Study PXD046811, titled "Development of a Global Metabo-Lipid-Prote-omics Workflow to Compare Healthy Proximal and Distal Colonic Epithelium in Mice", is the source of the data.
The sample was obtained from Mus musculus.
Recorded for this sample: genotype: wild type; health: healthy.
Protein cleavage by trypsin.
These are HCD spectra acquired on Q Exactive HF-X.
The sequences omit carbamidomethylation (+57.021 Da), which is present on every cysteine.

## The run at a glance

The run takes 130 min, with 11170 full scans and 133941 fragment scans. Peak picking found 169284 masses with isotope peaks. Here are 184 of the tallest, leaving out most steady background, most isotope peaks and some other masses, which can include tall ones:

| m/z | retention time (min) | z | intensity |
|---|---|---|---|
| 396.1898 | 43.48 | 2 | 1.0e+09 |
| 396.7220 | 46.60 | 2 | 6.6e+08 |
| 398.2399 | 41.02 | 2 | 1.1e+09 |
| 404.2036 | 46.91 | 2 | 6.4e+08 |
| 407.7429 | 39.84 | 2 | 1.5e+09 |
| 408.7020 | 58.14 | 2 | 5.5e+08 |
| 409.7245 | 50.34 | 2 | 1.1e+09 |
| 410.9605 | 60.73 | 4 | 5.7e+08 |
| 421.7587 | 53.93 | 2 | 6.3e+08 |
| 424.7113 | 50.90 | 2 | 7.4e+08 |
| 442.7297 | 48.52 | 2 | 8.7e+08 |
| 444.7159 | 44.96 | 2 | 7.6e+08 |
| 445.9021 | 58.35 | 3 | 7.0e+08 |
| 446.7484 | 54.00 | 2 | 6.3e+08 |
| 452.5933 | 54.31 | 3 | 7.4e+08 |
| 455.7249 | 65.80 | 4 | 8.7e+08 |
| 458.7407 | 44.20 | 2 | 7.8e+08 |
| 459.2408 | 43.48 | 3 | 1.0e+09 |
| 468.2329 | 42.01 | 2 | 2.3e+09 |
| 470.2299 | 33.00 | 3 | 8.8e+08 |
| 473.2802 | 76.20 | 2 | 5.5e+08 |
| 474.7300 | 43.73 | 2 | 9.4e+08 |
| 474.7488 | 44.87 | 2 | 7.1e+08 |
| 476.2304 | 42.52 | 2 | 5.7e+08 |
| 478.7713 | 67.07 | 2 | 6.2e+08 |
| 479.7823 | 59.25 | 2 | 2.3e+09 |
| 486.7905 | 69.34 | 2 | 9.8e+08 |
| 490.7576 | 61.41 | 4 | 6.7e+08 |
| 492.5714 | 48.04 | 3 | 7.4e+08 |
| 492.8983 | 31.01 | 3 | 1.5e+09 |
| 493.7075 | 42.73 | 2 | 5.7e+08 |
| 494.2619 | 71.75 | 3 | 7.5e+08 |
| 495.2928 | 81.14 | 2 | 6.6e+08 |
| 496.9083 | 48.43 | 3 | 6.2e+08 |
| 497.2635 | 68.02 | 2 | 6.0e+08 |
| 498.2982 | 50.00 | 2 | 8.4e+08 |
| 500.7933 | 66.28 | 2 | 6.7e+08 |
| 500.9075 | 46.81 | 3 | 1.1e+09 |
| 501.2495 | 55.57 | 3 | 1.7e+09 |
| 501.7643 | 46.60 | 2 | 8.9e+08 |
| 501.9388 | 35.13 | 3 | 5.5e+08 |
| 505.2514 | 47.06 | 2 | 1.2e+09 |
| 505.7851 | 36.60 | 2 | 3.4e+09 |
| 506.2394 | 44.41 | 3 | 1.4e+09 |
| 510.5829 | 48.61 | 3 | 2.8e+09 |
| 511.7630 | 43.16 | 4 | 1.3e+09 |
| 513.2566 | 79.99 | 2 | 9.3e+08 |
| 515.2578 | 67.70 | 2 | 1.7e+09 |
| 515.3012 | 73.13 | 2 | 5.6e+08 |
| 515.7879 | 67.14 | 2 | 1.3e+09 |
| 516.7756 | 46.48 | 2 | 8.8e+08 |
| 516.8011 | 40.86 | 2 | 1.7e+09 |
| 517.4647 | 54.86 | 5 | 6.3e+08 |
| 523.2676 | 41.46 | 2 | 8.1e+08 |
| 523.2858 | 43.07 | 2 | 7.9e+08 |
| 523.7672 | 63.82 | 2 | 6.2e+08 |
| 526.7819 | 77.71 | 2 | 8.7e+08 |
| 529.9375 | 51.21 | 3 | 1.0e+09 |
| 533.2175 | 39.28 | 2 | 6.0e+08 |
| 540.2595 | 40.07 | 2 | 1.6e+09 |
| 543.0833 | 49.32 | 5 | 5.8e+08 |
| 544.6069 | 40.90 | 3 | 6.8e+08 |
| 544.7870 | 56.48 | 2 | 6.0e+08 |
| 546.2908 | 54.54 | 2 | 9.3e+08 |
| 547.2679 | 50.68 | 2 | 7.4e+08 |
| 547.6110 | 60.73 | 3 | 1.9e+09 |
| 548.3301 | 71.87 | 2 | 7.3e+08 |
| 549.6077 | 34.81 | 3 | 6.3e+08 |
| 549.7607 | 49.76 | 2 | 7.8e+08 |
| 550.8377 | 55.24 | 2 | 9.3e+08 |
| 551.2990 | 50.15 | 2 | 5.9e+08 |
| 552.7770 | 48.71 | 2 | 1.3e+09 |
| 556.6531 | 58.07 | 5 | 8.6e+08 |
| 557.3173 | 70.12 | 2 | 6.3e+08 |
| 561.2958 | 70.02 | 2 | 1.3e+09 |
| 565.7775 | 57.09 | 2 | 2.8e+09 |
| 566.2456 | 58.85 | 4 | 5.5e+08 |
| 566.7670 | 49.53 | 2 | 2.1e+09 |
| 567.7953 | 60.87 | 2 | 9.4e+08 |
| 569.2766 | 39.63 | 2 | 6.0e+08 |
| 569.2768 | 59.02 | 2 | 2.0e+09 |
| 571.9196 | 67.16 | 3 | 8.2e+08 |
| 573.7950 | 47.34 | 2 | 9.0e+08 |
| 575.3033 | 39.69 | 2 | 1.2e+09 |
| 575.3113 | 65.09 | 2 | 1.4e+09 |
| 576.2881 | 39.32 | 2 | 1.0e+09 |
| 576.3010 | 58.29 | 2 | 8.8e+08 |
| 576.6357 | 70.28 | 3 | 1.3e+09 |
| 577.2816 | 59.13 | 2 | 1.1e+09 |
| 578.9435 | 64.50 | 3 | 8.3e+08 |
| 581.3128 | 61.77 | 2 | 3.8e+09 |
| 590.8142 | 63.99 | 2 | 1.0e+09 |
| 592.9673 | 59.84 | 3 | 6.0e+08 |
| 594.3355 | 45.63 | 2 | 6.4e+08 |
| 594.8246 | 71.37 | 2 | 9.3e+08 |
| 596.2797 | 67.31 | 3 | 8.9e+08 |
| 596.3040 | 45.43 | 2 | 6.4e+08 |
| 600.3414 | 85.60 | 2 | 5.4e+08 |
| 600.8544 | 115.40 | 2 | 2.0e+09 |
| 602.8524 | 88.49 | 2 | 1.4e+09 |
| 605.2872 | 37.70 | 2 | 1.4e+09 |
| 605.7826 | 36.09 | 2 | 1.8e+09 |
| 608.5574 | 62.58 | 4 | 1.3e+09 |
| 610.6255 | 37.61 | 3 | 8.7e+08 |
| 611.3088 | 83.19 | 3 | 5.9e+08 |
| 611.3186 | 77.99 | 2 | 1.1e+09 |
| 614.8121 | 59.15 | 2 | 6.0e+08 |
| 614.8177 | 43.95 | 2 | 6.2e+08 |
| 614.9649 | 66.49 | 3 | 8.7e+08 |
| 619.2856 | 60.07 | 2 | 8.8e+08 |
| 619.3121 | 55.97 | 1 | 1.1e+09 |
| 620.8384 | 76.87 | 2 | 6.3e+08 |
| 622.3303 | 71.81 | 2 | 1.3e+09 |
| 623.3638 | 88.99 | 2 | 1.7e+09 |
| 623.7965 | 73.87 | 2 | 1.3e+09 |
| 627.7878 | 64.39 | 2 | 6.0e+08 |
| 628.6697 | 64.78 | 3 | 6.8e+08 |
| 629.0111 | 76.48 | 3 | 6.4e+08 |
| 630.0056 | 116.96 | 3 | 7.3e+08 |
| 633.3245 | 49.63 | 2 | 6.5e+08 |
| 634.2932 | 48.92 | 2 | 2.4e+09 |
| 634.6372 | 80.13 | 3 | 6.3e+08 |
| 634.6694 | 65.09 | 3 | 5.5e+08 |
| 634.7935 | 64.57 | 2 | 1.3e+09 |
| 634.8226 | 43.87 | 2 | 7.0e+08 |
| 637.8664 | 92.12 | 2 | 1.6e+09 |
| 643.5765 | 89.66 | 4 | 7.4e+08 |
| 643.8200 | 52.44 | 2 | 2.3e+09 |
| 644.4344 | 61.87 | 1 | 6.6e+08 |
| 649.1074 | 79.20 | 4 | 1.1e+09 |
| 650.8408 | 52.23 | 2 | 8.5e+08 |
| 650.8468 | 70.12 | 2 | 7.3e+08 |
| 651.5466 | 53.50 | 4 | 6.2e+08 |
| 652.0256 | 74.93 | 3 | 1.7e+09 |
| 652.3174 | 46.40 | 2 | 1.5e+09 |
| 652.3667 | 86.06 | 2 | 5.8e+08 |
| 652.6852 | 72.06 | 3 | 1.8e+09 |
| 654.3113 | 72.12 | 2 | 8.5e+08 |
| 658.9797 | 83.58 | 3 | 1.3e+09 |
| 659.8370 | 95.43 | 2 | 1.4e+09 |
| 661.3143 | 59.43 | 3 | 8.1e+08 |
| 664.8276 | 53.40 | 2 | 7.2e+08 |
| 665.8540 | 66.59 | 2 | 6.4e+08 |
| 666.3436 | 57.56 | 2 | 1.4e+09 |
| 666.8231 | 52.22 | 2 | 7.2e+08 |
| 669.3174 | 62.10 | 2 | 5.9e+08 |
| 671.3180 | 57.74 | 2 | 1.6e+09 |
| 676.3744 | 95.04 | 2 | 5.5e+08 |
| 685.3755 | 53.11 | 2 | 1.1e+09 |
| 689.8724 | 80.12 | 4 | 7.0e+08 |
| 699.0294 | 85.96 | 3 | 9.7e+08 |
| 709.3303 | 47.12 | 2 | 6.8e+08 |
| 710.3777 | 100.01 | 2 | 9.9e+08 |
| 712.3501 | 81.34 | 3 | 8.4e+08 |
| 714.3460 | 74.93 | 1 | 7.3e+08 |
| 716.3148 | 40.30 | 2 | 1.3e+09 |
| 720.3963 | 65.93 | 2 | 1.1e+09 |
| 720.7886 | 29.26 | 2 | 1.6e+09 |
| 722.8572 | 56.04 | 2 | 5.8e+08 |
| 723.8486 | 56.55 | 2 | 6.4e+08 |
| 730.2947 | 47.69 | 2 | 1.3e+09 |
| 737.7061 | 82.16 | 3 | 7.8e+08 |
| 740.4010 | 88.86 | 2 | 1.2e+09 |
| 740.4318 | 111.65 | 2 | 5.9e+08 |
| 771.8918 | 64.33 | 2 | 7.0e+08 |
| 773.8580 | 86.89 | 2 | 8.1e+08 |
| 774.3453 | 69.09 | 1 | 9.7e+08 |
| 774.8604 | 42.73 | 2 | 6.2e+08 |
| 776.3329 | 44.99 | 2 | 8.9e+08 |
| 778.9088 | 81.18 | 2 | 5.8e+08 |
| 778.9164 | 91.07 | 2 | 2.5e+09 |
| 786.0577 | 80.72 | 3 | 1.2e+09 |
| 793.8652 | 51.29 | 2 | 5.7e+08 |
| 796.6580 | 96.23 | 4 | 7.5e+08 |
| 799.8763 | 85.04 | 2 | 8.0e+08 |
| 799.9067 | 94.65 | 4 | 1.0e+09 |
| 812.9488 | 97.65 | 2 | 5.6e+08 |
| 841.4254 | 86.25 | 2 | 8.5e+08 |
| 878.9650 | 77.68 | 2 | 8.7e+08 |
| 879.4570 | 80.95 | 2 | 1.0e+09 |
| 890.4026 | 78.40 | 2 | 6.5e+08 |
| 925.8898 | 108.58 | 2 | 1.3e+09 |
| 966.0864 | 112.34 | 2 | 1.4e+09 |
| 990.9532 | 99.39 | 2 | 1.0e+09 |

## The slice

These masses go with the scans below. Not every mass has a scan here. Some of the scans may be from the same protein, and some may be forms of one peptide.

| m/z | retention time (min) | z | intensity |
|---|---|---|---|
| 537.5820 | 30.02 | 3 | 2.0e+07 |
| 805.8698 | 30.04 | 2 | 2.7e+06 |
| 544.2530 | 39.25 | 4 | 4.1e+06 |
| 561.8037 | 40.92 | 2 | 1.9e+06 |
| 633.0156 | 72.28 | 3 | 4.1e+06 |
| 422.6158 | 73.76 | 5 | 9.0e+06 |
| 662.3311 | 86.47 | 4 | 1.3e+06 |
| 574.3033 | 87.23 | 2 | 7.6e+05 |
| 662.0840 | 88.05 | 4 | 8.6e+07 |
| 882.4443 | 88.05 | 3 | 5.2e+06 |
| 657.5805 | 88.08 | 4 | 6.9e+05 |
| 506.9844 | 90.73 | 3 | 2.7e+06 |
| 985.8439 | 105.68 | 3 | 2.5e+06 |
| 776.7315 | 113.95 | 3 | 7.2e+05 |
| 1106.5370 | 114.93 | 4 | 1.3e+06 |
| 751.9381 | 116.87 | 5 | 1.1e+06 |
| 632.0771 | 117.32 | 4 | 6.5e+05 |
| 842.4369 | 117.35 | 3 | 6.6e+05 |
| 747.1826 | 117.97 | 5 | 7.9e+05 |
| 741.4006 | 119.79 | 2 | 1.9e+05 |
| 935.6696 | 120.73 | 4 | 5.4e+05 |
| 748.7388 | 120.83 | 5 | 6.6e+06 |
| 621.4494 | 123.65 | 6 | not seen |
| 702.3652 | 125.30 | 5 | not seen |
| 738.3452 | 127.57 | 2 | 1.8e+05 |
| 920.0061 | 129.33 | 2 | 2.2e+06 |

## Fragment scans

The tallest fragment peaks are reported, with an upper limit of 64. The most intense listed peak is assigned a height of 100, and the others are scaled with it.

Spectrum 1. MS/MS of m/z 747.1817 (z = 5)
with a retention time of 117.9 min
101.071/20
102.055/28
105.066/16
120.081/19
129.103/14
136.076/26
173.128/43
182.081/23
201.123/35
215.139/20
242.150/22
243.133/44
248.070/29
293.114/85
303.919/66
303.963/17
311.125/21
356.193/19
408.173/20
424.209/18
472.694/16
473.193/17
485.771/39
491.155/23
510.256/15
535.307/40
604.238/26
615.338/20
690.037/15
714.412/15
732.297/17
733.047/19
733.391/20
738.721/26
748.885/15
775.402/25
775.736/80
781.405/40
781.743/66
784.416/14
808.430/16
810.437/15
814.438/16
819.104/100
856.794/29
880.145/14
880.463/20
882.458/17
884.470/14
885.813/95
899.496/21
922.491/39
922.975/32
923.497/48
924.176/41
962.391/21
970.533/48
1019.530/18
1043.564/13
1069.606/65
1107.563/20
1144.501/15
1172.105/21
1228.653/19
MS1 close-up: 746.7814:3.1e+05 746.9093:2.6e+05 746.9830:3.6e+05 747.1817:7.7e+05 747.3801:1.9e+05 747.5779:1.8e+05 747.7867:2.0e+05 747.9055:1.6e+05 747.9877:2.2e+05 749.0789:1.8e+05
Marked peaks: 882.46 y7; 1019.53 y8 +H; 510.26 y8++; 810.44 y13++; 922.49 y15++ +SH; 615.34 y15+++; 1107.56 y18++ +EQI; 738.72 y18+++; 781.41 y19+++ +Q; 819.10 y20+++ +L; 856.79 y21+++ +I; 885.81 y22+++ +S; 923.50 y23+++ +I; 248.07 b2 +SC; 491.16 b4 +QD; 604.24 b5 +L; 732.30 b6 +Q; 962.39 b8 +TE; 970.53 y16-NH3++; 1144.50 b10-H2O; 356.19 int QNL; 101.07 imm(Q); 102.06 imm(E); 120.08 imm(F); 781.74 y19+++ iso1
Top candidate: SCQDLQTEISILQEQISHLQFVIHSQHQNLR via the M+2 peak
ID confidence: long shot
Runners-up: SCQDLQTEISILQ(+0.98)EQISHLQFVIHSQHQNLR via the M+1 peak, long shot; SCQDLQTEISILQEQ(+0.98)ISHLQFVIHSQHQNLR via the M+1 peak, long shot
A deamidated peptide is hard to tell from a heavier isotope of the unmodified one.
From: Coiled-coil domain-containing protein 68 (Ccdc68, Q8BVC4)

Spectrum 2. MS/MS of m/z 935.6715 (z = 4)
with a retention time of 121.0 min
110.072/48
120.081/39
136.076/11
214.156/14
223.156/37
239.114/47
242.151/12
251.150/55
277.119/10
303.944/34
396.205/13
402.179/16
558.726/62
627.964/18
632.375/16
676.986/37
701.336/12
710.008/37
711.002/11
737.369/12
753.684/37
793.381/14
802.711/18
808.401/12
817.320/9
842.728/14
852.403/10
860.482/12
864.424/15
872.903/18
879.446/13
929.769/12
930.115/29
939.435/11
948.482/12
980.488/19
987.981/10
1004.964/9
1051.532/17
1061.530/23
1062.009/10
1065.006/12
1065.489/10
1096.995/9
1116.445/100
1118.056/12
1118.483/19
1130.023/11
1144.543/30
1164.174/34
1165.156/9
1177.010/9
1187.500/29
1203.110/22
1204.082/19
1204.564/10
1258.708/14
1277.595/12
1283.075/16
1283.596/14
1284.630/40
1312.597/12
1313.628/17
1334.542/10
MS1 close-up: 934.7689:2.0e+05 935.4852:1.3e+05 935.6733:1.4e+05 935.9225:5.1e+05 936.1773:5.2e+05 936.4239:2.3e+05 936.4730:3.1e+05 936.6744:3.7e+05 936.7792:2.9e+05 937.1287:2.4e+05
Marked peaks: 817.32 y6; 1116.45 y8 +PW(+15.99); 558.73 y8++; 1187.50 y9 +A; 1334.54 y10 +F; 1177.01 y19++; 251.15 b2 +HL; 701.34 b6; 872.90 b16++; 627.96 b17+++ +H; 676.99 b18+++ +F; 710.01 b19+++ +V; 1130.02 b20++ +M; 753.68 b20+++; 802.71 b21+++ +F; 1312.60 b23++ +FA; 396.21 b3-H2O; 223.16 a2; 214.16 int IQ-CO; 239.11 int TH; 242.15 int IQ; 110.07 imm(H); 120.08 imm(F); 136.08 imm(Y)
Top candidate: HLYTADMFTHGIQSAAHFVMFFAPW(+15.99)CGHCQR
ID confidence: likely
Runners-up: HLYTADMFTHGIQSAAHFVMFFAP(+15.99)WCGHCQR, long shot
Same sequence; the site is what is uncertain.
From: Thioredoxin domain-containing protein 5 (Txndc5, Q91W90)

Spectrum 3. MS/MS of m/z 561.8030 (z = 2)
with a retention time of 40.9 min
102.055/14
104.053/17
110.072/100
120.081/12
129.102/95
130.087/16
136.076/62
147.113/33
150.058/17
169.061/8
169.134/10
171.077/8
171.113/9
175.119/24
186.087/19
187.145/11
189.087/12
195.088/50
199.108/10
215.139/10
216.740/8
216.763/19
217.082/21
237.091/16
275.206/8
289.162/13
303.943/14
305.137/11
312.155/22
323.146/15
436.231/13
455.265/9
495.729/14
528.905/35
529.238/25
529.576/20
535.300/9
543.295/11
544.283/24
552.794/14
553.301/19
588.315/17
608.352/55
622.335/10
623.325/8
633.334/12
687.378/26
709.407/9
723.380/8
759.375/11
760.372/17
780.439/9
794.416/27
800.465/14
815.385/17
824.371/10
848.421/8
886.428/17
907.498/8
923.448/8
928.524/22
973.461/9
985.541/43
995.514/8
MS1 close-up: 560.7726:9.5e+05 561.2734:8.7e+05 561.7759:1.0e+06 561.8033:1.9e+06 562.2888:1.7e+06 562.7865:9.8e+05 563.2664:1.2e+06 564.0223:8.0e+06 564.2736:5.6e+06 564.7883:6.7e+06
Marked peaks: 175.12 y1 +R; 289.16 y2 +N; 588.32 y5 +GLE; 687.38 y6 +V; 800.47 y7 +I; 928.52 y8 +Q; 985.54 y9 +G; 195.09 b2 +HG; 323.15 b3 +Q; 436.23 b4 +I; 535.30 b5 +V; 305.14 b3-H2O; 102.06 imm(E); 110.07 imm(H)
Top candidate: HGQIVGLENR
ID confidence: near certain
Runners-up: nothing close
From: Coiled-coil domain-containing protein 68 (Ccdc68, Q8BVC4)
Probable second peptide in the scan: DTIADPHNLK (2+, m/z 562.29): 147.11 y1; 217.08 b2; 608.35 y5; 723.38 y6; 794.42 y7; 907.50 y8

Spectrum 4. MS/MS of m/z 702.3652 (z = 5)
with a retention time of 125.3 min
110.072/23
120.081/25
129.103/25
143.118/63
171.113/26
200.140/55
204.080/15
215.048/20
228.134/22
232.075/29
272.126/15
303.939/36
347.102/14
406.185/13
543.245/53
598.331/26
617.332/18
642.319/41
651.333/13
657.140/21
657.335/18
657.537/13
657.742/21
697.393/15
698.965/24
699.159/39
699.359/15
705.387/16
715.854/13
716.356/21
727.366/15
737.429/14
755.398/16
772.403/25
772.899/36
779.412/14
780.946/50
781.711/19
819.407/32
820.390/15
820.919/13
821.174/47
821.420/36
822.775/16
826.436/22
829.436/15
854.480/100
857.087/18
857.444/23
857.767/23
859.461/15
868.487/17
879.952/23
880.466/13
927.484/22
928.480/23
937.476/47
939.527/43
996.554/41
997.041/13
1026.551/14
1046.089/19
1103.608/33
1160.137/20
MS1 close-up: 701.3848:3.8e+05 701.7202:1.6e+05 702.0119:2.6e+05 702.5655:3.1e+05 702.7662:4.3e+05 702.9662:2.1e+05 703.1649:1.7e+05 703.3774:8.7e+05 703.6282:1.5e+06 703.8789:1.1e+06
Marked peaks: 406.19 y3 +CAR; 543.25 y4 +H; 272.13 y4++; 642.32 y5 +V; 755.40 y6 +I; 826.44 y7 +A; 939.53 y8 +L; 705.39 y12++; 228.13 b2 +NI; 928.48 b8; 651.33 b18+++; 781.71 b21+++ +FED; 819.41 b22+++ +L; 857.09 b23+++ +L; 200.14 a2; 698.97 prec-NH3^5; 110.07 imm(H); 120.08 imm(F)
Top candidate: NISQKDIEDSIKGELSGHFEDLLLAIVHCAR
ID confidence: very likely
Runners-up: nothing close
From: Annexin A3 (Anxa3, O35639)
Probable second peptide in the scan: ACDTLLMCIVTVMNHGLR (3+, m/z 702.01): 232.08 b2; 347.10 b3; 727.37 y6; 927.48 y8; 1026.55 y9

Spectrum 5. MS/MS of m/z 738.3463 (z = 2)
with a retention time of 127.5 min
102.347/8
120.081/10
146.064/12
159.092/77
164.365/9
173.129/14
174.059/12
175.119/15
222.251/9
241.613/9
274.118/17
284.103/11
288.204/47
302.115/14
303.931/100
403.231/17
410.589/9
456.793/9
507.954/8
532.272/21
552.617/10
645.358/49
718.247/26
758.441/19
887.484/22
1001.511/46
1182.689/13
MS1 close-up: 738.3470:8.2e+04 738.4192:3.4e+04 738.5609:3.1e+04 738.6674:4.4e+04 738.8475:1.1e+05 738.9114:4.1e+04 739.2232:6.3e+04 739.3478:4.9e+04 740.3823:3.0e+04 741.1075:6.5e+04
Marked peaks: 175.12 y1 +R; 288.20 y2 +I; 403.23 y3 +D; 532.27 y4 +E; 645.36 y5 +L; 758.44 y6 +I; 887.48 y7 +E; 174.06 b1 +(+42.01)-M; 718.25 b5; 146.06 a1; 274.12 int DW-CO; 302.12 int DW; 159.09 imm(W)
Top candidate: (+42.01)-MDWNEILEDIR
ID confidence: near certain
Runners-up: nothing close
From: Apolipoprotein L 10A (Apol10a, Q8CCA5)

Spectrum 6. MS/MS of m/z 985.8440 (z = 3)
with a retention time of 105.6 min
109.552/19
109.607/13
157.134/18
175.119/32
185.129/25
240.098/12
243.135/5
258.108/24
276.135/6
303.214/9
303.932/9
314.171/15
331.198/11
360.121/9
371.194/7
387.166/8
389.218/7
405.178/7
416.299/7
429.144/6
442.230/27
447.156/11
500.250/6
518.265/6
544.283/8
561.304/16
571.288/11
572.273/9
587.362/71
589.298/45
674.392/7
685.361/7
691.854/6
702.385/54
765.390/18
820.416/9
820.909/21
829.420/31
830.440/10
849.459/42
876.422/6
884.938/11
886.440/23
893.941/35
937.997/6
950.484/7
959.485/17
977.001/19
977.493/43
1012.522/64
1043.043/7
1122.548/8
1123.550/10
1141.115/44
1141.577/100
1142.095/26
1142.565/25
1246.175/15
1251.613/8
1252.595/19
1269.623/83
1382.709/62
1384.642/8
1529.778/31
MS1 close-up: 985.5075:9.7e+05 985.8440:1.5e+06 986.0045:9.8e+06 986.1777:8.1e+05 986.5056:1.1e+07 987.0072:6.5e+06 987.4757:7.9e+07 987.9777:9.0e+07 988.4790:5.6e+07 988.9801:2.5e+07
Marked peaks: nothing assigned
Top candidate: no confident match
Part of the spectrum fits: ALEQFLQEYFDGNLKR (2+, m/z 986.00): 175.12 y1; 185.13 b2; 303.21 y2; 314.17 b3; 416.30 y3; 442.23 b4; 587.36 y5; 589.30 b5; 702.39 b6; 830.44 b7; 849.46 y7; 959.49 b8; 1012.52 y8; 1122.55 b9; 1269.62 b10; 1382.71 y11; 1384.64 b11; 1529.78 y12

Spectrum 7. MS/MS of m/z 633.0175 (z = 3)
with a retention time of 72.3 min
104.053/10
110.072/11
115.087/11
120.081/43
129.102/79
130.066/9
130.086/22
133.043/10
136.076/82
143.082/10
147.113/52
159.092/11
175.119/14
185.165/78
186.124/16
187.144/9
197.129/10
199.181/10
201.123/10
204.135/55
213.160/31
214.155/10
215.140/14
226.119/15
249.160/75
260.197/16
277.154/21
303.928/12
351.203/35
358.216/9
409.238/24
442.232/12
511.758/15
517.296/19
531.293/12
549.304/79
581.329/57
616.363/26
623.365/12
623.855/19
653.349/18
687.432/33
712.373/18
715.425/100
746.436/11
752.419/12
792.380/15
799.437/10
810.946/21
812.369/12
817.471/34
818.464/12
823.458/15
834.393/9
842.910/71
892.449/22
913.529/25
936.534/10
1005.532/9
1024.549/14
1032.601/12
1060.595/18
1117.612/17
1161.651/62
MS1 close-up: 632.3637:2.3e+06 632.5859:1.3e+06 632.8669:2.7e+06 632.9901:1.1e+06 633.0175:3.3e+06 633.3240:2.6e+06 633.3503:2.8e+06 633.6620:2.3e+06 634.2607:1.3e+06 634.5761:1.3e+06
Marked peaks: 175.12 y1 +R; 653.35 y5; 752.42 y6 +V; 823.46 y7 +A; 936.53 y8 +L; 1161.65 y10 +PQ; 581.33 y10++; 810.95 y15++; 277.15 b2 +IY; 249.16 a2; 110.07 imm(H); 136.08 imm(Y)
Top candidate: IYSGTLTPQLAVHNINR
ID confidence: very likely
Runners-up: nothing close
From: Ribosome-releasing factor 2, mitochondrial (Gfm2, Q8R2Q4)
Probable second peptide in the scan: RFVNVVPTFGK (2+, m/z 632.36): 147.11 y1; 204.14 y2; 351.20 y3; 549.30 y5; 715.43 b6; 913.53 b8; 1060.60 b9; 1117.61 b10

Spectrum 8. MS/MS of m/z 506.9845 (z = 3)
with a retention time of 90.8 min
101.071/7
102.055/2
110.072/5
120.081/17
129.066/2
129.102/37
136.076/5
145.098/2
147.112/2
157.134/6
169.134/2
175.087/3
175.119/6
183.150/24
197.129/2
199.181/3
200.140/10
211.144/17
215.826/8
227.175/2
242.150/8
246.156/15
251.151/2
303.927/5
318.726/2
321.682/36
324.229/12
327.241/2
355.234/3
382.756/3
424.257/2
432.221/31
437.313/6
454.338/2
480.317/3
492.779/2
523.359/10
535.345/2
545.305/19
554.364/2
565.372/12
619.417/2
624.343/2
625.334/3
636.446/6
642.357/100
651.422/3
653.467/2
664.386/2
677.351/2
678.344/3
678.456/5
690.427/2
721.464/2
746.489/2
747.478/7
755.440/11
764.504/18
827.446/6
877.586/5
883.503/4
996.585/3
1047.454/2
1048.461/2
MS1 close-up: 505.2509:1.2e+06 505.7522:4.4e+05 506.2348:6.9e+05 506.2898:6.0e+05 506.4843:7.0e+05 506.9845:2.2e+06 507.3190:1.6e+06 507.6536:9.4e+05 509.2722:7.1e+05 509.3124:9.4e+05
Marked peaks: 175.12 y1 +R; 246.16 y2 +A; 432.22 y4 +GE; 545.31 y5 +I; 642.36 y6 +P; 321.68 y6++; 755.44 y7 +L; 883.50 y8 +Q; 996.59 y9 +L; 200.14 b2 +AK; 523.36 b5 +PLI; 636.45 b6 +L; 318.73 b6++; 764.50 b7 +Q; 382.76 b7++; 877.59 b8 +L; 624.34 y6-H2O; 625.33 y6-NH3; 197.13 b4-NH3++; 619.42 b6-NH3; 746.49 b7-H2O; 747.48 b7-NH3; 183.15 int PL-CO; 199.18 int LI-CO; 211.14 int PL; 227.18 int LI; 242.15 int LQ; 324.23 int PLI; 355.23 int ILQ; 437.31 int PLIL; 565.37 int PLILQ; 678.46 int PLILQL; 101.07 imm(Q); 102.06 imm(E)
Top candidate: AKPLILQLPIGEAR
ID confidence: near certain
Runners-up: nothing close
From: Ribosome-releasing factor 2, mitochondrial (Gfm2, Q8R2Q4)

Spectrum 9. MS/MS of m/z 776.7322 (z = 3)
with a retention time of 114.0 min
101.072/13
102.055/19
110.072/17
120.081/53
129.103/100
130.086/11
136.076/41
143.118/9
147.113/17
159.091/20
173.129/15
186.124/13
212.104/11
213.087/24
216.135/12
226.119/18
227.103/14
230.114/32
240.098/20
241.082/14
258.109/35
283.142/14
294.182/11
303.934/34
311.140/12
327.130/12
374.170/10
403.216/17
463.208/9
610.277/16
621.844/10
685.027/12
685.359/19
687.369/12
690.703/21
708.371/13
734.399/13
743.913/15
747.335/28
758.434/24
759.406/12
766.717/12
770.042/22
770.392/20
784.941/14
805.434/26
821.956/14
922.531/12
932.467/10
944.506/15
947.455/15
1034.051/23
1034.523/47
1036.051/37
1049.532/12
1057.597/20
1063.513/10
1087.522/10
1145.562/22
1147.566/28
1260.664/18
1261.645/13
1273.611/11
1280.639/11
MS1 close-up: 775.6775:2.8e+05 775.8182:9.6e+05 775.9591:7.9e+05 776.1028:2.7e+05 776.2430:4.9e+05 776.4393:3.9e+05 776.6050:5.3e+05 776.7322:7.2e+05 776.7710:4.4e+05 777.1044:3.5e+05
Marked peaks: 463.21 y3 +QCR; 610.28 y4 +F; 747.34 y5 +H; 374.17 y5++; 947.46 y7 +SI; 1147.57 y9 +LS; 1260.66 y10 +L; 687.37 y11++ +L; 743.91 y12++ +L; 821.96 y14++ +GV; 258.11 b2 +QE; 784.94 y13-NH3++; 240.10 b2-H2O; 241.08 b2-NH3; 1049.53 b10-H2O; 101.07 a1; 230.11 a2; 770.39 prec-H2O+++; 327.13 int PDN; 102.06 imm(E); 110.07 imm(H); 120.08 imm(F)
Top candidate: QEPDNTGVLLLLSSIHFQCR via the M+1 peak
ID confidence: likely
Runners-up: QEPDN(+0.98)TGVLLLLSSIHFQCR, long shot
A deamidated peptide is hard to tell from a heavier isotope of the unmodified one.
From: UDP-N-acetylglucosamine--peptide N-acetylglucosaminyltransferase 110 kDa subunit (Ogt, Q8CGY8)

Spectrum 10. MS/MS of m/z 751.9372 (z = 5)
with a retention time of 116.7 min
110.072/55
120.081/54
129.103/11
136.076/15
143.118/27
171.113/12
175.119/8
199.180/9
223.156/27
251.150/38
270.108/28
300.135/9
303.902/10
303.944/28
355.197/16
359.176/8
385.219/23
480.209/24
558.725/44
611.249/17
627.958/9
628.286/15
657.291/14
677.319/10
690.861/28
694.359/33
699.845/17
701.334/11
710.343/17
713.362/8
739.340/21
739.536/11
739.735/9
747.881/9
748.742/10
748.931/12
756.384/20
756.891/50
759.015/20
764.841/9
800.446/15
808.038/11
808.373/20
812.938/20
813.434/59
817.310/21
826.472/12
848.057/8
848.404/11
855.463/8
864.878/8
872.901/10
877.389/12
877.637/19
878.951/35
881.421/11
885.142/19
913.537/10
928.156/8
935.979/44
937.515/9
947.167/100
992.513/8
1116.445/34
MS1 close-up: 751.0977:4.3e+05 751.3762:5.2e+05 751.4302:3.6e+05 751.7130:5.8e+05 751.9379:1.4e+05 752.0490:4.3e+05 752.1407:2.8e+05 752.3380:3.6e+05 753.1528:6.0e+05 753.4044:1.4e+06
Marked peaks: 175.12 y1 +R; 657.29 y5; 817.31 y6 +C; 1116.45 y8 +PW(+15.99); 558.73 y8++; 251.15 b2 +HL; 701.33 b6; 872.90 b16++; 627.96 b17+++ +H; 759.02 b20+++ +FVM(+15.99); 808.04 b21+++ +F; 223.16 a2; 110.07 imm(H); 120.08 imm(F); 136.08 imm(Y); 628.29 b17+++ iso1; 808.37 b21+++ iso1
Top candidate: HLYTADMFTHGIQSAAHFVM(+15.99)FFAPW(+15.99)CGHCQR
ID confidence: toss-up
Runners-up: HLYTADM(+15.99)FTHGIQSAAHFVM(+15.99)FFAPWCGHCQR, long shot; HLYTADM(+15.99)FTHGIQSAAHFVMFFAPW(+15.99)CGHCQR, long shot; HLYTADMFTHGIQSAAHFVM(+15.99)FFAP(+15.99)WCGHCQR, long shot
Same sequence; the site is what is uncertain.
From: Thioredoxin domain-containing protein 5 (Txndc5, Q91W90)

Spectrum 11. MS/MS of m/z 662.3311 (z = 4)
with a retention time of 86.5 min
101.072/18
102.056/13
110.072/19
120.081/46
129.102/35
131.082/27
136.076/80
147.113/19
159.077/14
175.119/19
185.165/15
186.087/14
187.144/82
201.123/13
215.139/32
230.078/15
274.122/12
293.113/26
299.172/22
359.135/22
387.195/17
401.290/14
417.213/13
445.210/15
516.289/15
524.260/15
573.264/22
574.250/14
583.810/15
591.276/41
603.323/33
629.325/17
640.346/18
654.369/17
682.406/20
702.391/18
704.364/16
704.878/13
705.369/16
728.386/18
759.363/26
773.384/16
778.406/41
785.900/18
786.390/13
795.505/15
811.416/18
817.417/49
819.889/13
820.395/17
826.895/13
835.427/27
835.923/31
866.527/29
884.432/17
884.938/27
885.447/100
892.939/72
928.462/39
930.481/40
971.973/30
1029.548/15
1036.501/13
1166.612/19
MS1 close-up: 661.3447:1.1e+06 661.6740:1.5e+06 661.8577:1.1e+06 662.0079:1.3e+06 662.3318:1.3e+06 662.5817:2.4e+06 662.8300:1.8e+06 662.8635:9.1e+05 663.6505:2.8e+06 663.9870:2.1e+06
Marked peaks: 147.11 y1 +K; 930.48 y8; 1029.55 y9 +V; 1166.61 y10 +H; 583.81 y10++; 640.35 y11++ +L; 704.88 y12++ +E; 778.41 y13++ +F; 835.92 y14++ +N(+0.98); 892.94 y15++ +N; 928.46 y16++ +A; 971.97 y17++ +S; 186.09 b2 +QG; 299.17 b3 +L; 591.28 b5 +YE; 704.36 b6 +L; 129.10 y1-H2O; 884.43 y15-NH3++; 445.21 b4-NH3; 573.26 b5-H2O; 574.25 b5-NH3; 773.38 b7-H2O; 101.07 a1; 131.08 int SA-CO; 159.08 int SA; 201.12 int LS; 230.08 int NN(+0.98); 293.11 int YE; 102.06 imm(E); 110.07 imm(H); 120.08 imm(F); 136.08 imm(Y); 884.94 y15-NH3++ iso1
Top candidate: QGLYELSANN(+0.98)FELHVSQGNHFIK
ID confidence: toss-up
Runners-up: QGLYELSAN(+0.98)NFELHVSQGNHFIK, toss-up
Same sequence; the site is what is uncertain.
From: Thioredoxin domain-containing protein 5 (Txndc5, Q91W90)

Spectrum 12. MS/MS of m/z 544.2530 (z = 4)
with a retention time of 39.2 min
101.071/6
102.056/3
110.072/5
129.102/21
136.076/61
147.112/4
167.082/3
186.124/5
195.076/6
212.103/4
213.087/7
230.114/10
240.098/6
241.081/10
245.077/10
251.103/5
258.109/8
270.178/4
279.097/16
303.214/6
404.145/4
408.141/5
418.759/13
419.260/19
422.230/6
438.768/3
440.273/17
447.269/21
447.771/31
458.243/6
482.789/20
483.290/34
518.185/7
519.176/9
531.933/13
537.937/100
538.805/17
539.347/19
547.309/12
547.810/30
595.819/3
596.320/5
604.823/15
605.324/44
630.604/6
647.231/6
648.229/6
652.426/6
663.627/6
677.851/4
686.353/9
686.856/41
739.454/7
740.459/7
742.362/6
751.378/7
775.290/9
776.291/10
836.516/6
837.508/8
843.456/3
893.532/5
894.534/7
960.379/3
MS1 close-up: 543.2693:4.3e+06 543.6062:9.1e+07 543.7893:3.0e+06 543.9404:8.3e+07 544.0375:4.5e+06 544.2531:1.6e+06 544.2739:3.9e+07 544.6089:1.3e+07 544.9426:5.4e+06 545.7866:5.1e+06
Marked peaks: nothing assigned
Top candidate: unassigned

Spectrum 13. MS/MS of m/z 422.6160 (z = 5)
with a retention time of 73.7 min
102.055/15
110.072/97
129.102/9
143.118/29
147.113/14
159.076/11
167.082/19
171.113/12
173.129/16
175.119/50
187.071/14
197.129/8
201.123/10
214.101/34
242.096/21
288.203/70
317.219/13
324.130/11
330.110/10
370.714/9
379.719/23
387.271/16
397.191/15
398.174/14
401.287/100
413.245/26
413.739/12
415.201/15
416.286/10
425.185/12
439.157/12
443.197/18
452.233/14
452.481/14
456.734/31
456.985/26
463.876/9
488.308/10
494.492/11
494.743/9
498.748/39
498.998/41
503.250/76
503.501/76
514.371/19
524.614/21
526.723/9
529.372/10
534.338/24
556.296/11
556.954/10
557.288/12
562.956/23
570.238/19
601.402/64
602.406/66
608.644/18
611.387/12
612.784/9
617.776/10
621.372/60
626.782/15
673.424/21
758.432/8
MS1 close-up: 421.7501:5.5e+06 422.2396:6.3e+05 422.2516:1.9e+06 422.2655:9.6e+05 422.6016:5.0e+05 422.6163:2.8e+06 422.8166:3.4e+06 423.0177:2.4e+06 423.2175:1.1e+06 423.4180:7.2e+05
Marked peaks: 175.12 y1 +R; 288.20 y2 +L; 387.27 y3 +V; 534.34 y4 +F; 621.37 y5 +S; 758.43 y6 +H; 379.72 y6++; 524.61 y14+++; 562.96 y15+++ +N(+0.98); 608.64 y16+++ +H; 370.71 y6-H2O++; 129.10 a2; 324.13 int GEH; 439.16 int GEHN(+0.98); 102.06 imm(E); 110.07 imm(H)
Top candidate: VGEHN(+0.98)GGRDLDSLHSFVLR
ID confidence: likely
Runners-up: nothing close
From: Thioredoxin domain-containing protein 5 (Txndc5, Q91W90), if the peptide is right

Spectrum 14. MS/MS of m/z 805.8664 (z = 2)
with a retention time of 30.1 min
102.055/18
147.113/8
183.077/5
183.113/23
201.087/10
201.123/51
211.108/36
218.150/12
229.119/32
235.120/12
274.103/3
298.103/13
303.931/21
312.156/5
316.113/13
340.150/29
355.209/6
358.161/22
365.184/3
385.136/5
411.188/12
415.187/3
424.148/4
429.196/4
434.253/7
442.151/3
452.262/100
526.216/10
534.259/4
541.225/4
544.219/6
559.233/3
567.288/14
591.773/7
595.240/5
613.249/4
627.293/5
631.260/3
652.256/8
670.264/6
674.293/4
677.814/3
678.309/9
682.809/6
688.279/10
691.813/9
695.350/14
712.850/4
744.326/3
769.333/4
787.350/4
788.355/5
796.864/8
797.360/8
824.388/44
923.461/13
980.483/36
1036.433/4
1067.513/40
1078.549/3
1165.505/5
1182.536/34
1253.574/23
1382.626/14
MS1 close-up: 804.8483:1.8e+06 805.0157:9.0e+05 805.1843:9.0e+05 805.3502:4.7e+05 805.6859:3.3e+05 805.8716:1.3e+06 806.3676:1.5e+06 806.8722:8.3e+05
Marked peaks: 147.11 y1 +K; 218.15 y2 +A; 355.21 y3 +H; 452.26 y4 +P; 567.29 y5 +D; 695.35 y6 +Q; 824.39 y7 +E; 923.46 y8 +V; 980.48 y9 +G; 1067.51 y10 +S; 534.26 y10++; 1182.54 y11 +D; 591.77 y11++; 1253.57 y12 +A; 627.29 y12++; 1382.63 y13 +E; 691.81 y13++; 229.12 b2 +EV; 358.16 b3 +E; 429.20 b4 +A; 544.22 b5 +D; 631.26 b6 +S; 688.28 b7 +G; 787.35 b8 +V; 434.25 y4-H2O; 1165.51 y11-NH3; 682.81 y13-H2O++; 211.11 b2-H2O; 340.15 b3-H2O; 411.19 b4-H2O; 526.22 b5-H2O; 613.25 b6-H2O; 670.26 b7-H2O; 769.33 b8-H2O; 102.06 a1; 201.12 a2; 796.86 prec-H2O++; 797.36 prec-NH3++; 183.08 int EA-H2O; 201.09 int EA; 235.12 int PH; 274.10 int ADS; 298.10 int EAD-H2O; 316.11 int EAD
Top candidate: EVEADSGVEQDPHAK
ID confidence: near certain
Runners-up: nothing close
From: Thioredoxin domain-containing protein 5 (Txndc5, Q91W90)

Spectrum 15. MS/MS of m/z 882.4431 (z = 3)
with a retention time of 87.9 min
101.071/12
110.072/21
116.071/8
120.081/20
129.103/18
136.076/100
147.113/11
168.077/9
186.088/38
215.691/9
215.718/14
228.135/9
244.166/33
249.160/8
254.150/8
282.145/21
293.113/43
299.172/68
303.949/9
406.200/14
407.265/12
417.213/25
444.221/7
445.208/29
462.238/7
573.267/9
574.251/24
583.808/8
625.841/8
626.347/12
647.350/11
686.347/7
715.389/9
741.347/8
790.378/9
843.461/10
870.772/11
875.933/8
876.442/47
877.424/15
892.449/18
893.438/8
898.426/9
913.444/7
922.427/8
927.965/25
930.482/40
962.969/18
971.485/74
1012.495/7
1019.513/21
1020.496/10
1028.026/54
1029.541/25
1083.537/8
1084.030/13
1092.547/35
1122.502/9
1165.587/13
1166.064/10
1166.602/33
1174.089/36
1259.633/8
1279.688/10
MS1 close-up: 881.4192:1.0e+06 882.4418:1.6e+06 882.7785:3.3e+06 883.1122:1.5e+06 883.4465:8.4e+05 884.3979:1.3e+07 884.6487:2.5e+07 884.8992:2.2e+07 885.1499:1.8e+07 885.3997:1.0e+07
Marked peaks: 147.11 y1 +K; 407.27 y3 +FI; 715.39 y6 +GNH; 930.48 y8 +SQ; 1029.54 y9 +V; 1166.60 y10 +H; 583.81 y10++; 1279.69 y11 +L; 892.45 y15++; 927.97 y16++ +A; 971.49 y17++ +S; 1028.03 y18++ +L; 1092.55 y19++ +E; 1174.09 y20++ +Y; 186.09 b2 +QG; 299.17 b3 +L; 462.24 b4 +Y; 129.10 y1-H2O; 913.44 y8-NH3; 962.97 y17-NH3++; 1019.51 y18-NH3++; 1083.54 y19-H2O++; 1084.03 y19-NH3++; 168.08 b2-H2O; 282.15 b3-NH3; 444.22 b4-H2O; 445.21 b4-NH3; 573.27 b5-H2O; 574.25 b5-NH3; 686.35 b6-H2O; 101.07 a1; 876.44 prec-H2O+++; 293.11 int YE; 406.20 int LYE; 110.07 imm(H); 120.08 imm(F); 136.08 imm(Y)
Top candidate: QGLYELSANNFELHVSQGNHFIK
ID confidence: near certain
Runners-up: nothing close
From: Thioredoxin domain-containing protein 5 (Txndc5, Q91W90)

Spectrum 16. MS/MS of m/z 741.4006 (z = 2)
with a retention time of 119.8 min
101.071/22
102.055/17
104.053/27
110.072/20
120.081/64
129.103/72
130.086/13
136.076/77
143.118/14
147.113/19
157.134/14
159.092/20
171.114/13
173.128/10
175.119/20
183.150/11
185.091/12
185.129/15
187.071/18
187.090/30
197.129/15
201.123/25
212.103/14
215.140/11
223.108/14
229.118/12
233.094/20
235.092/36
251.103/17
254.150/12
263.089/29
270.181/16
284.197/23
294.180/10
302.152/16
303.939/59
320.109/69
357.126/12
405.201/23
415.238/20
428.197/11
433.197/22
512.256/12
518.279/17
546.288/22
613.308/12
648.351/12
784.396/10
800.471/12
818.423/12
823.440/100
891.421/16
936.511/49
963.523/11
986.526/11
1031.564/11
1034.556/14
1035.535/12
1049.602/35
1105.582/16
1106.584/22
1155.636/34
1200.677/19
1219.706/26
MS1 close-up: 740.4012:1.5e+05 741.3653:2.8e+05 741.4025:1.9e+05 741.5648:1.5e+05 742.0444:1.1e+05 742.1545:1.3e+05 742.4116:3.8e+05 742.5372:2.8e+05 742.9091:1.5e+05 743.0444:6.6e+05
Marked peaks: 147.11 y1 +K; 512.26 y4 +YAM; 613.31 y5 +T; 823.44 y7 +PL; 936.51 y8 +L; 1049.60 y9 +L; 1219.71 y11 +GL; 263.09 b2 +MM; 320.11 b3 +G; 433.20 b4 +L; 546.29 b5 +L; 129.10 y1-H2O; 130.09 y1-NH3; 235.09 a2; 405.20 a4; 284.20 int GLL; 302.15 int MGL; 415.24 int MGLL; 104.05 imm(M); 136.08 imm(Y)
Top candidate: MMGLLLPLTYAMK
ID confidence: near certain
Runners-up: nothing close
From: Cytochrome c1, heme protein, mitochondrial (Cyc1, Q9D0M3)

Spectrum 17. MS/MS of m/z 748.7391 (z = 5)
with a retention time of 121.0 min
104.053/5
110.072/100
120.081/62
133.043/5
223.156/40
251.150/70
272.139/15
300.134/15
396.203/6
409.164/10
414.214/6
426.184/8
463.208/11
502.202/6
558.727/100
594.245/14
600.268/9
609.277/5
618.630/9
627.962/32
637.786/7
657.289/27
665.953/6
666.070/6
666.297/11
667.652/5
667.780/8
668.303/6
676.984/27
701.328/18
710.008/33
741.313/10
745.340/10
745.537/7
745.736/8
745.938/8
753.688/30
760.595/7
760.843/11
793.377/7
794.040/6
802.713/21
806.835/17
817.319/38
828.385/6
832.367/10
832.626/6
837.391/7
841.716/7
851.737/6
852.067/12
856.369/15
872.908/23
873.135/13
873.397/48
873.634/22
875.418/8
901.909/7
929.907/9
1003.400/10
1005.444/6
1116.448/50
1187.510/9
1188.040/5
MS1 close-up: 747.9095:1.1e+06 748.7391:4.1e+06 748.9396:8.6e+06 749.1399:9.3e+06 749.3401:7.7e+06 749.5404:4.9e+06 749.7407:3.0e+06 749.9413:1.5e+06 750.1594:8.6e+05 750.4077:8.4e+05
Marked peaks: 463.21 y3 +CQR; 600.27 y4 +H; 657.29 y5 +G; 817.32 y6 +C; 409.16 y6++; 1003.40 y7 +W; 502.20 y7++; 1116.45 y8 +P(+15.99); 558.73 y8++; 594.25 y9++ +A; 667.78 y10++ +F; 741.31 y11++ +F; 806.84 y12++ +M; 856.37 y13++ +V; 929.91 y14++ +F; 665.95 y15+++ +H; 841.72 y21+++; 251.15 b2 +HL; 414.21 b3 +Y; 701.33 b6 +TAD; 832.37 b7 +M; 609.28 b10++ +FTH; 637.79 b11++ +G; 837.39 b15++; 872.91 b16++ +A; 627.96 b17+++ +H; 676.98 b18+++ +F; 710.01 b19+++ +V; 753.69 b20+++ +M; 802.71 b21+++ +F; 851.74 b22+++ +F; 875.42 b23+++ +A; 396.20 b3-H2O; 828.39 b15-H2O++; 223.16 a2; 745.34 prec-NH3^5; 272.14 int P(+15.99)W-CO; 300.13 int P(+15.99)W; 426.18 int MFF; 104.05 imm(M); 110.07 imm(H); 120.08 imm(F); 133.04 imm(C(cam)); 745.54 prec-NH3^5 iso1; 745.74 prec-NH3^5 iso2; 745.94 prec-NH3^5 iso3; 852.07 b22+++ iso1
Top candidate: HLYTADMFTHGIQSAAHFVMFFAP(+15.99)WCGHCQR
ID confidence: likely
Runners-up: HLYTADMFTHGIQSAAHFVMFFAPW(+15.99)CGHCQR, long shot
Same sequence; the site is what is uncertain.
From: Thioredoxin domain-containing protein 5 (Txndc5, Q91W90)

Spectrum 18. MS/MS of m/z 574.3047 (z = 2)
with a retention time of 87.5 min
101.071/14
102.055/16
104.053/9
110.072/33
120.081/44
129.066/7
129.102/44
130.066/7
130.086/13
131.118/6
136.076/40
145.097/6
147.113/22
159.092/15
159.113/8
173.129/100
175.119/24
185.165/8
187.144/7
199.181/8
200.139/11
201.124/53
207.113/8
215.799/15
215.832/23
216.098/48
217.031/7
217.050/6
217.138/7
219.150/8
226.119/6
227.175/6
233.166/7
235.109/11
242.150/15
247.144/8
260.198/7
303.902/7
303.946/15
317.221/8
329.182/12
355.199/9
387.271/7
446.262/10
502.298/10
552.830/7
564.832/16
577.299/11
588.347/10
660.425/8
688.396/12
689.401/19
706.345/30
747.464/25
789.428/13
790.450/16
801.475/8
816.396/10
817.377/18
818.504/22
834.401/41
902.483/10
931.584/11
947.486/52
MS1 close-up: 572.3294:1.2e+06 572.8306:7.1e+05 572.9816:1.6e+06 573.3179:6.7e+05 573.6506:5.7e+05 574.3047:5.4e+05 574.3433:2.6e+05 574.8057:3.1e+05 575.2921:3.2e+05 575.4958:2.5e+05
Marked peaks: 147.11 y1 +K; 260.20 y2 +L; 317.22 y3 +G; 446.26 y4 +E; 577.30 y5 +M; 706.35 y6 +E; 834.40 y7 +Q; 947.49 y8 +I; 201.12 b2 +SI; 129.10 y1-H2O; 130.09 y1-NH3; 816.40 y7-H2O; 817.38 y7-NH3; 173.13 a2; 101.07 imm(Q); 102.06 imm(E); 104.05 imm(M)
Top candidate: SIIQEMEGLK
ID confidence: near certain
Runners-up: nothing close
From: Coiled-coil domain-containing protein 68 (Ccdc68, Q8BVC4)

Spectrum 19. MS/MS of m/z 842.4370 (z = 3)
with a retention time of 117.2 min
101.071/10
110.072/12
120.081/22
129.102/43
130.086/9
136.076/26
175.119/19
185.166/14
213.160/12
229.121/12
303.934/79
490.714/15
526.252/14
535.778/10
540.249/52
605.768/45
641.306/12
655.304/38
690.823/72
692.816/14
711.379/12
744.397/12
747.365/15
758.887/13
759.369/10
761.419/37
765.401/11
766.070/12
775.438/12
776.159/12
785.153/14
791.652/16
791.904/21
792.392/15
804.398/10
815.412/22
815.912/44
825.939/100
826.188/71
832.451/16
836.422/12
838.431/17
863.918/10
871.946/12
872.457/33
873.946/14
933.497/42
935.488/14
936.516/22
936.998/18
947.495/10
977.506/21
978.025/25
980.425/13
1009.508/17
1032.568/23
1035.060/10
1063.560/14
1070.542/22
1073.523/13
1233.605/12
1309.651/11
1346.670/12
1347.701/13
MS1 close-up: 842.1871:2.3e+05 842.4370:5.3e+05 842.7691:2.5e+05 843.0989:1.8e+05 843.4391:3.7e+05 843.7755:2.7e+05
Marked peaks: 761.42 y7; 832.45 y8 +A; 933.50 y9 +T; 1032.57 y10 +V; 980.43 b9; 490.71 b9++; 540.25 b10++ +V; 605.77 b11++ +M; 655.30 b12++ +V; 690.82 b13++ +A; 747.37 b14++ +L; 129.10 y1-H2O; 130.09 y1-NH3; 744.40 y7-NH3; 836.42 prec-H2O+++; 110.07 imm(H); 120.08 imm(F)
Top candidate: GDLSGHFEHVMVALVTAPALFDAK
ID confidence: very likely
Runners-up: nothing close
From: Annexin A3 (Anxa3, O35639)

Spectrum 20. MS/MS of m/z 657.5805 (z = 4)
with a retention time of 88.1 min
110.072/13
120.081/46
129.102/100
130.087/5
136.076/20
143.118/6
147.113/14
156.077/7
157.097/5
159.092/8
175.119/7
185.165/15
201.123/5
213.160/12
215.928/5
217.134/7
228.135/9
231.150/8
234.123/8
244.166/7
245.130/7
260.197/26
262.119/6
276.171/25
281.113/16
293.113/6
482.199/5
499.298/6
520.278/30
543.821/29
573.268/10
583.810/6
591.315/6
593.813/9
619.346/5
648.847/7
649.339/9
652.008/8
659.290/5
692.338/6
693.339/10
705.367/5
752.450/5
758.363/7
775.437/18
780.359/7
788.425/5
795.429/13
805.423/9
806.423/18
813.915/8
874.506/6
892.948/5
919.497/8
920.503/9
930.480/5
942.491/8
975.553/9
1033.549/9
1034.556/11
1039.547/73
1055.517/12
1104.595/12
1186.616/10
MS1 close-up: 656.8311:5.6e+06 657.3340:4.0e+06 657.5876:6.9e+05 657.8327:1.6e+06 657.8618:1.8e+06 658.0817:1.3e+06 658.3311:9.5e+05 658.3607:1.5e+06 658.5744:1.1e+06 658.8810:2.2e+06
Marked peaks: 147.11 y1 +K; 260.20 y2 +I; 930.48 y8; 583.81 y10++ +HV; 129.10 y1-H2O; 130.09 y1-NH3; 573.27 b5-H2O; 110.07 imm(H); 120.08 imm(F); 136.08 imm(Y)
Top candidate: QGLYELSANNFE(-18.01)LHVSQGNHFIK
ID confidence: long shot
Runners-up: QGLYELS(-18.01)ANNFELHVSQGNHFIK, long shot; QGLYE(-18.01)LSANNFELHVSQGNHFIK, long shot
Same sequence; the site is what is uncertain.
From: Thioredoxin domain-containing protein 5 (Txndc5, Q91W90), if the peptide is right

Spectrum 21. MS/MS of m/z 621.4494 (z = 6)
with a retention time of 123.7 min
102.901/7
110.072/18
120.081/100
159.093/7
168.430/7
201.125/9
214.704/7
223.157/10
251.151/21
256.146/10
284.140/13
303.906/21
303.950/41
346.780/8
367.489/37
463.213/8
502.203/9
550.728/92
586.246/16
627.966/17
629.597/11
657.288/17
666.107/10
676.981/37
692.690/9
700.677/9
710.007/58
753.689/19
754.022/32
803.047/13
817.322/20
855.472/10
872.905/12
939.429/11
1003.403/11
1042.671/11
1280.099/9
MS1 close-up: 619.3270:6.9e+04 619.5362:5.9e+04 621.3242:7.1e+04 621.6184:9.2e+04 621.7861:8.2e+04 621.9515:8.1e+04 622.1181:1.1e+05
Marked peaks: 463.21 y3 +CQR; 657.29 y5 +GH; 817.32 y6 +C; 1003.40 y7 +W; 502.20 y7++; 550.73 y8++ +P; 367.49 y8+++; 586.25 y9++ +A; 251.15 b2 +HL; 872.91 b16++; 627.97 b17+++ +H; 676.98 b18+++ +F; 710.01 b19+++ +V; 753.69 b20+++ +M; 223.16 a2; 256.15 int PW-CO; 284.14 int PW; 110.07 imm(H); 120.08 imm(F); 159.09 imm(W); 754.02 b20+++ iso1
Top candidate: HLYTADMFTHGIQSAAHFVMFFAPWCGHCQR
ID confidence: very likely
Runners-up: nothing close
From: Thioredoxin domain-containing protein 5 (Txndc5, Q91W90)

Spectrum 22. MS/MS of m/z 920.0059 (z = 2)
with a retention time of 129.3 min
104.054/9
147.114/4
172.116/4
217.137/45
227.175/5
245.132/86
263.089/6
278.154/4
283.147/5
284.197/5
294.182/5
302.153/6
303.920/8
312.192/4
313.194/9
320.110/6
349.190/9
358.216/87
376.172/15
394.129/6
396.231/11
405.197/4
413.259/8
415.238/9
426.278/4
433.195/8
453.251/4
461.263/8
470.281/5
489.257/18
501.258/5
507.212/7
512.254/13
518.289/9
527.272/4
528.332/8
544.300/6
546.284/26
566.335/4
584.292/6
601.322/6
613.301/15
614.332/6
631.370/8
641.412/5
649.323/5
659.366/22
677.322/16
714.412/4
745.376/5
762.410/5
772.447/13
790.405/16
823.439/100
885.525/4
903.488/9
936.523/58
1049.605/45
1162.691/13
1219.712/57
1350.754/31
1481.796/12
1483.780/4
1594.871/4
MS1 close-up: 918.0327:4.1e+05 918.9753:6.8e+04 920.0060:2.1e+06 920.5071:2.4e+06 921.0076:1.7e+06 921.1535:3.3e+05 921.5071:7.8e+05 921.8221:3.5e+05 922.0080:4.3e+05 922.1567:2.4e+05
Against scan 16, this peptide measures about 357.21 Da heavier. Shared peaks include that scan's y1, y4, y5, y7, y8, y9 and y11. Moved by the same mass: scan 16's b3 to 677.32 (b6 here), b4 to 790.41 (b7 here), b5 to 903.49 (b8 here).
Marked peaks: 147.11 y1 +K; 278.15 y2 +M; 349.19 y3 +A; 512.25 y4 +Y; 613.30 y5 +T; 823.44 y7 +PL; 936.52 y8 +L; 1049.61 y9 +L; 1162.69 y10 +L; 1219.71 y11 +G; 1350.75 y12 +M; 1481.80 y13 +M; 1594.87 y14 +L; 245.13 b2 +ML; 358.22 b3 +L; 489.26 b4 +M; 677.32 b6 +MG; 790.41 b7 +L; 903.49 b8 +L; 217.14 a2; 461.26 a4; 649.32 a6; 762.41 a7; 227.18 int LL; 263.09 int MM; 284.20 int GLL; 294.18 int PLT-H2O; 302.15 int MGL; 312.19 int PLT; 320.11 int MMG; 376.17 int LMM; 415.24 int MGLL; 433.20 int LMMG; 104.05 imm(M)
Top candidate: MLLMMGLLLPLTYAMK
ID confidence: near certain
Runners-up: nothing close
From: Cytochrome c1, heme protein, mitochondrial (Cyc1, Q9D0M3)

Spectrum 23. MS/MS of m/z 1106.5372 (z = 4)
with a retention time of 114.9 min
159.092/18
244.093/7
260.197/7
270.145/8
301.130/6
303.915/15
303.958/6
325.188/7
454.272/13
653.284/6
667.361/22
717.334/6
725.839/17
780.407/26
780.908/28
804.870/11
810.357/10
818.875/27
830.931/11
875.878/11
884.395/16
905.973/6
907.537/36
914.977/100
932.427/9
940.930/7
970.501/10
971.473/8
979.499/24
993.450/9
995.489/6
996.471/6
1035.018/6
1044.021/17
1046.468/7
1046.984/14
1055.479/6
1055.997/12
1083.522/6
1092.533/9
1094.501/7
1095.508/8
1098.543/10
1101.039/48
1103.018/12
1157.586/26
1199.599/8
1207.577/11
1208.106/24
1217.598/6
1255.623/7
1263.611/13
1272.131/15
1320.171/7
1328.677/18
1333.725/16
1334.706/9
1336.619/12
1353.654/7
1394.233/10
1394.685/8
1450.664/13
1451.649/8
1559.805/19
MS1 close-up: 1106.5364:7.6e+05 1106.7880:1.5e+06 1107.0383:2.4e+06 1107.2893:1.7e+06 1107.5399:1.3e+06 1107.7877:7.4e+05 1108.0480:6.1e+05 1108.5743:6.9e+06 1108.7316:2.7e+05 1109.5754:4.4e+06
Marked peaks: 260.20 y2 +LK; 907.54 y8; 454.27 y8++; 1333.73 y12; 667.36 y12++; 1559.81 y14 +PE; 780.41 y14++; 830.93 y15++ +T; 914.98 y17++ +PA; 979.50 y18++ +E; 1044.02 y19++ +E; 1101.04 y20++ +N; 1157.59 y21++ +L; 1208.11 y22++ +T; 1272.13 y23++ +Q; 1328.68 y24++ +L; 717.33 b6; 993.45 b8 +FE; 1094.50 b9 +T; 1207.58 b10 +L; 1336.62 b11 +E; 1450.66 b12 +N; 725.84 b12++; 818.88 b13++ +W; 884.40 b14++ +M; 940.93 b15++ +L; 905.97 y17-H2O++; 970.50 y18-H2O++; 1035.02 y19-H2O++; 1092.53 y20-NH3++; 1199.60 y22-NH3++; 1320.17 y24-NH3++; 810.36 b13-NH3++; 875.88 b14-NH3++; 932.43 b15-NH3++; 1046.98 b17-NH3++; 1103.02 b18-H2O++; 244.09 int EN; 270.15 int PAT; 301.13 int NW; 159.09 imm(W); 780.91 y14++ iso1; 1095.51 b9 iso1
Top candidate: YQGPRDFETLENWMLQTLNEEPATPEPEAEPPRAPELK
ID confidence: near certain
Runners-up: nothing close
From: Thioredoxin domain-containing protein 5 (Txndc5, Q91W90)

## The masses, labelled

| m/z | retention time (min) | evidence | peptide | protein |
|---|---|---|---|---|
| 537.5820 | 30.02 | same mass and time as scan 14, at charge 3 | EVEADSGVEQDPHAK | Txndc5 |
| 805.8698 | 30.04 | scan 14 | EVEADSGVEQDPHAK | Txndc5 |
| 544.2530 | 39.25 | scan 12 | unknown | - |
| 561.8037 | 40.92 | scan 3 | HGQIVGLENR | Ccdc68 |
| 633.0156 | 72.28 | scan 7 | IYSGTLTPQLAVHNINR | Gfm2 |
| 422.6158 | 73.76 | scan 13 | VGEHN(+0.98)GGRDLDSLHSFVLR (uncertain) | Txndc5, if the peptide is right |
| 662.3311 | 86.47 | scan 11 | QGLYELSANN(+0.98)FELHVSQGNHFIK (site uncertain) | Txndc5 |
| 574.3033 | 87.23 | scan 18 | SIIQEMEGLK | Ccdc68 |
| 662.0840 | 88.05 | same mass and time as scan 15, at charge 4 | QGLYELSANNFELHVSQGNHFIK | Txndc5 |
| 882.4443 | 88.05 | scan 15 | QGLYELSANNFELHVSQGNHFIK | Txndc5 |
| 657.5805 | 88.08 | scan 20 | QGLYELSANNFE(-18.01)LHVSQGNHFIK (only a guess) | Txndc5, if the peptide is right |
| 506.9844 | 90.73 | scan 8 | AKPLILQLPIGEAR | Gfm2 |
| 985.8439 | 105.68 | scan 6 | unknown | - |
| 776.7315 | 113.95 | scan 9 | QEPDNTGVLLLLSSIHFQCR via the M+1 peak (uncertain) | Ogt |
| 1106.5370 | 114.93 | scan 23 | YQGPRDFETLENWMLQTLNEEPATPEPEAEPPRAPELK | Txndc5 |
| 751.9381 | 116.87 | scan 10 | HLYTADMFTHGIQSAAHFVM(+15.99)FFAPW(+15.99)CGHCQR (site uncertain) | Txndc5 |
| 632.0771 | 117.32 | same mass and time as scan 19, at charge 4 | GDLSGHFEHVMVALVTAPALFDAK | Anxa3 |
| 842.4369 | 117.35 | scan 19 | GDLSGHFEHVMVALVTAPALFDAK | Anxa3 |
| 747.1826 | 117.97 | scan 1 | SCQDLQTEISILQEQISHLQFVIHSQHQNLR via the M+2 peak (uncertain) | Ccdc68 |
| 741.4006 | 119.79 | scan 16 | MMGLLLPLTYAMK | Cyc1 |
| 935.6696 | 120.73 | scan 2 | HLYTADMFTHGIQSAAHFVMFFAPW(+15.99)CGHCQR (site uncertain) | Txndc5 |
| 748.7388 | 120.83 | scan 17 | HLYTADMFTHGIQSAAHFVMFFAP(+15.99)WCGHCQR (site uncertain) | Txndc5 |
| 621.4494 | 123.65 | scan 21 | HLYTADMFTHGIQSAAHFVMFFAPWCGHCQR | Txndc5 |
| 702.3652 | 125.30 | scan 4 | NISQKDIEDSIKGELSGHFEDLLLAIVHCAR | Anxa3 |
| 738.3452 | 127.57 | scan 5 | (+42.01)-MDWNEILEDIR | Apol10a |
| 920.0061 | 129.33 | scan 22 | MLLMMGLLLPLTYAMK | Cyc1 |

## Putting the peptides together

- Scans 1, 3 and 18: 3 peptides of Coiled-coil domain-containing protein 68 (Ccdc68, Q8BVC4). These scans cover residues 183-192 and 226-266 of its 333 residues.
- Scans 2, 10, 11, 14, 15, 17, 21 and 23: 4 peptides of Thioredoxin domain-containing protein 5 (Txndc5, Q91W90). These scans cover residues 35-80 and 137-197 of its 417 residues. Scans 13 and 20 may belong here too.
- Scans 4 and 19: 2 peptides of Annexin A3 (Anxa3, O35639). These scans cover residues 74-97 and 218-248 of its 323 residues.
- Scans 7 and 8: 2 peptides of Ribosome-releasing factor 2, mitochondrial (Gfm2, Q8R2Q4). These scans cover residues 217-230 and 388-404 of its 779 residues.
- Scans 16 and 22: 2 peptides of Cytochrome c1, heme protein, mitochondrial (Cyc1, Q9D0M3). These scans cover residues 292-307 of its 325 residues.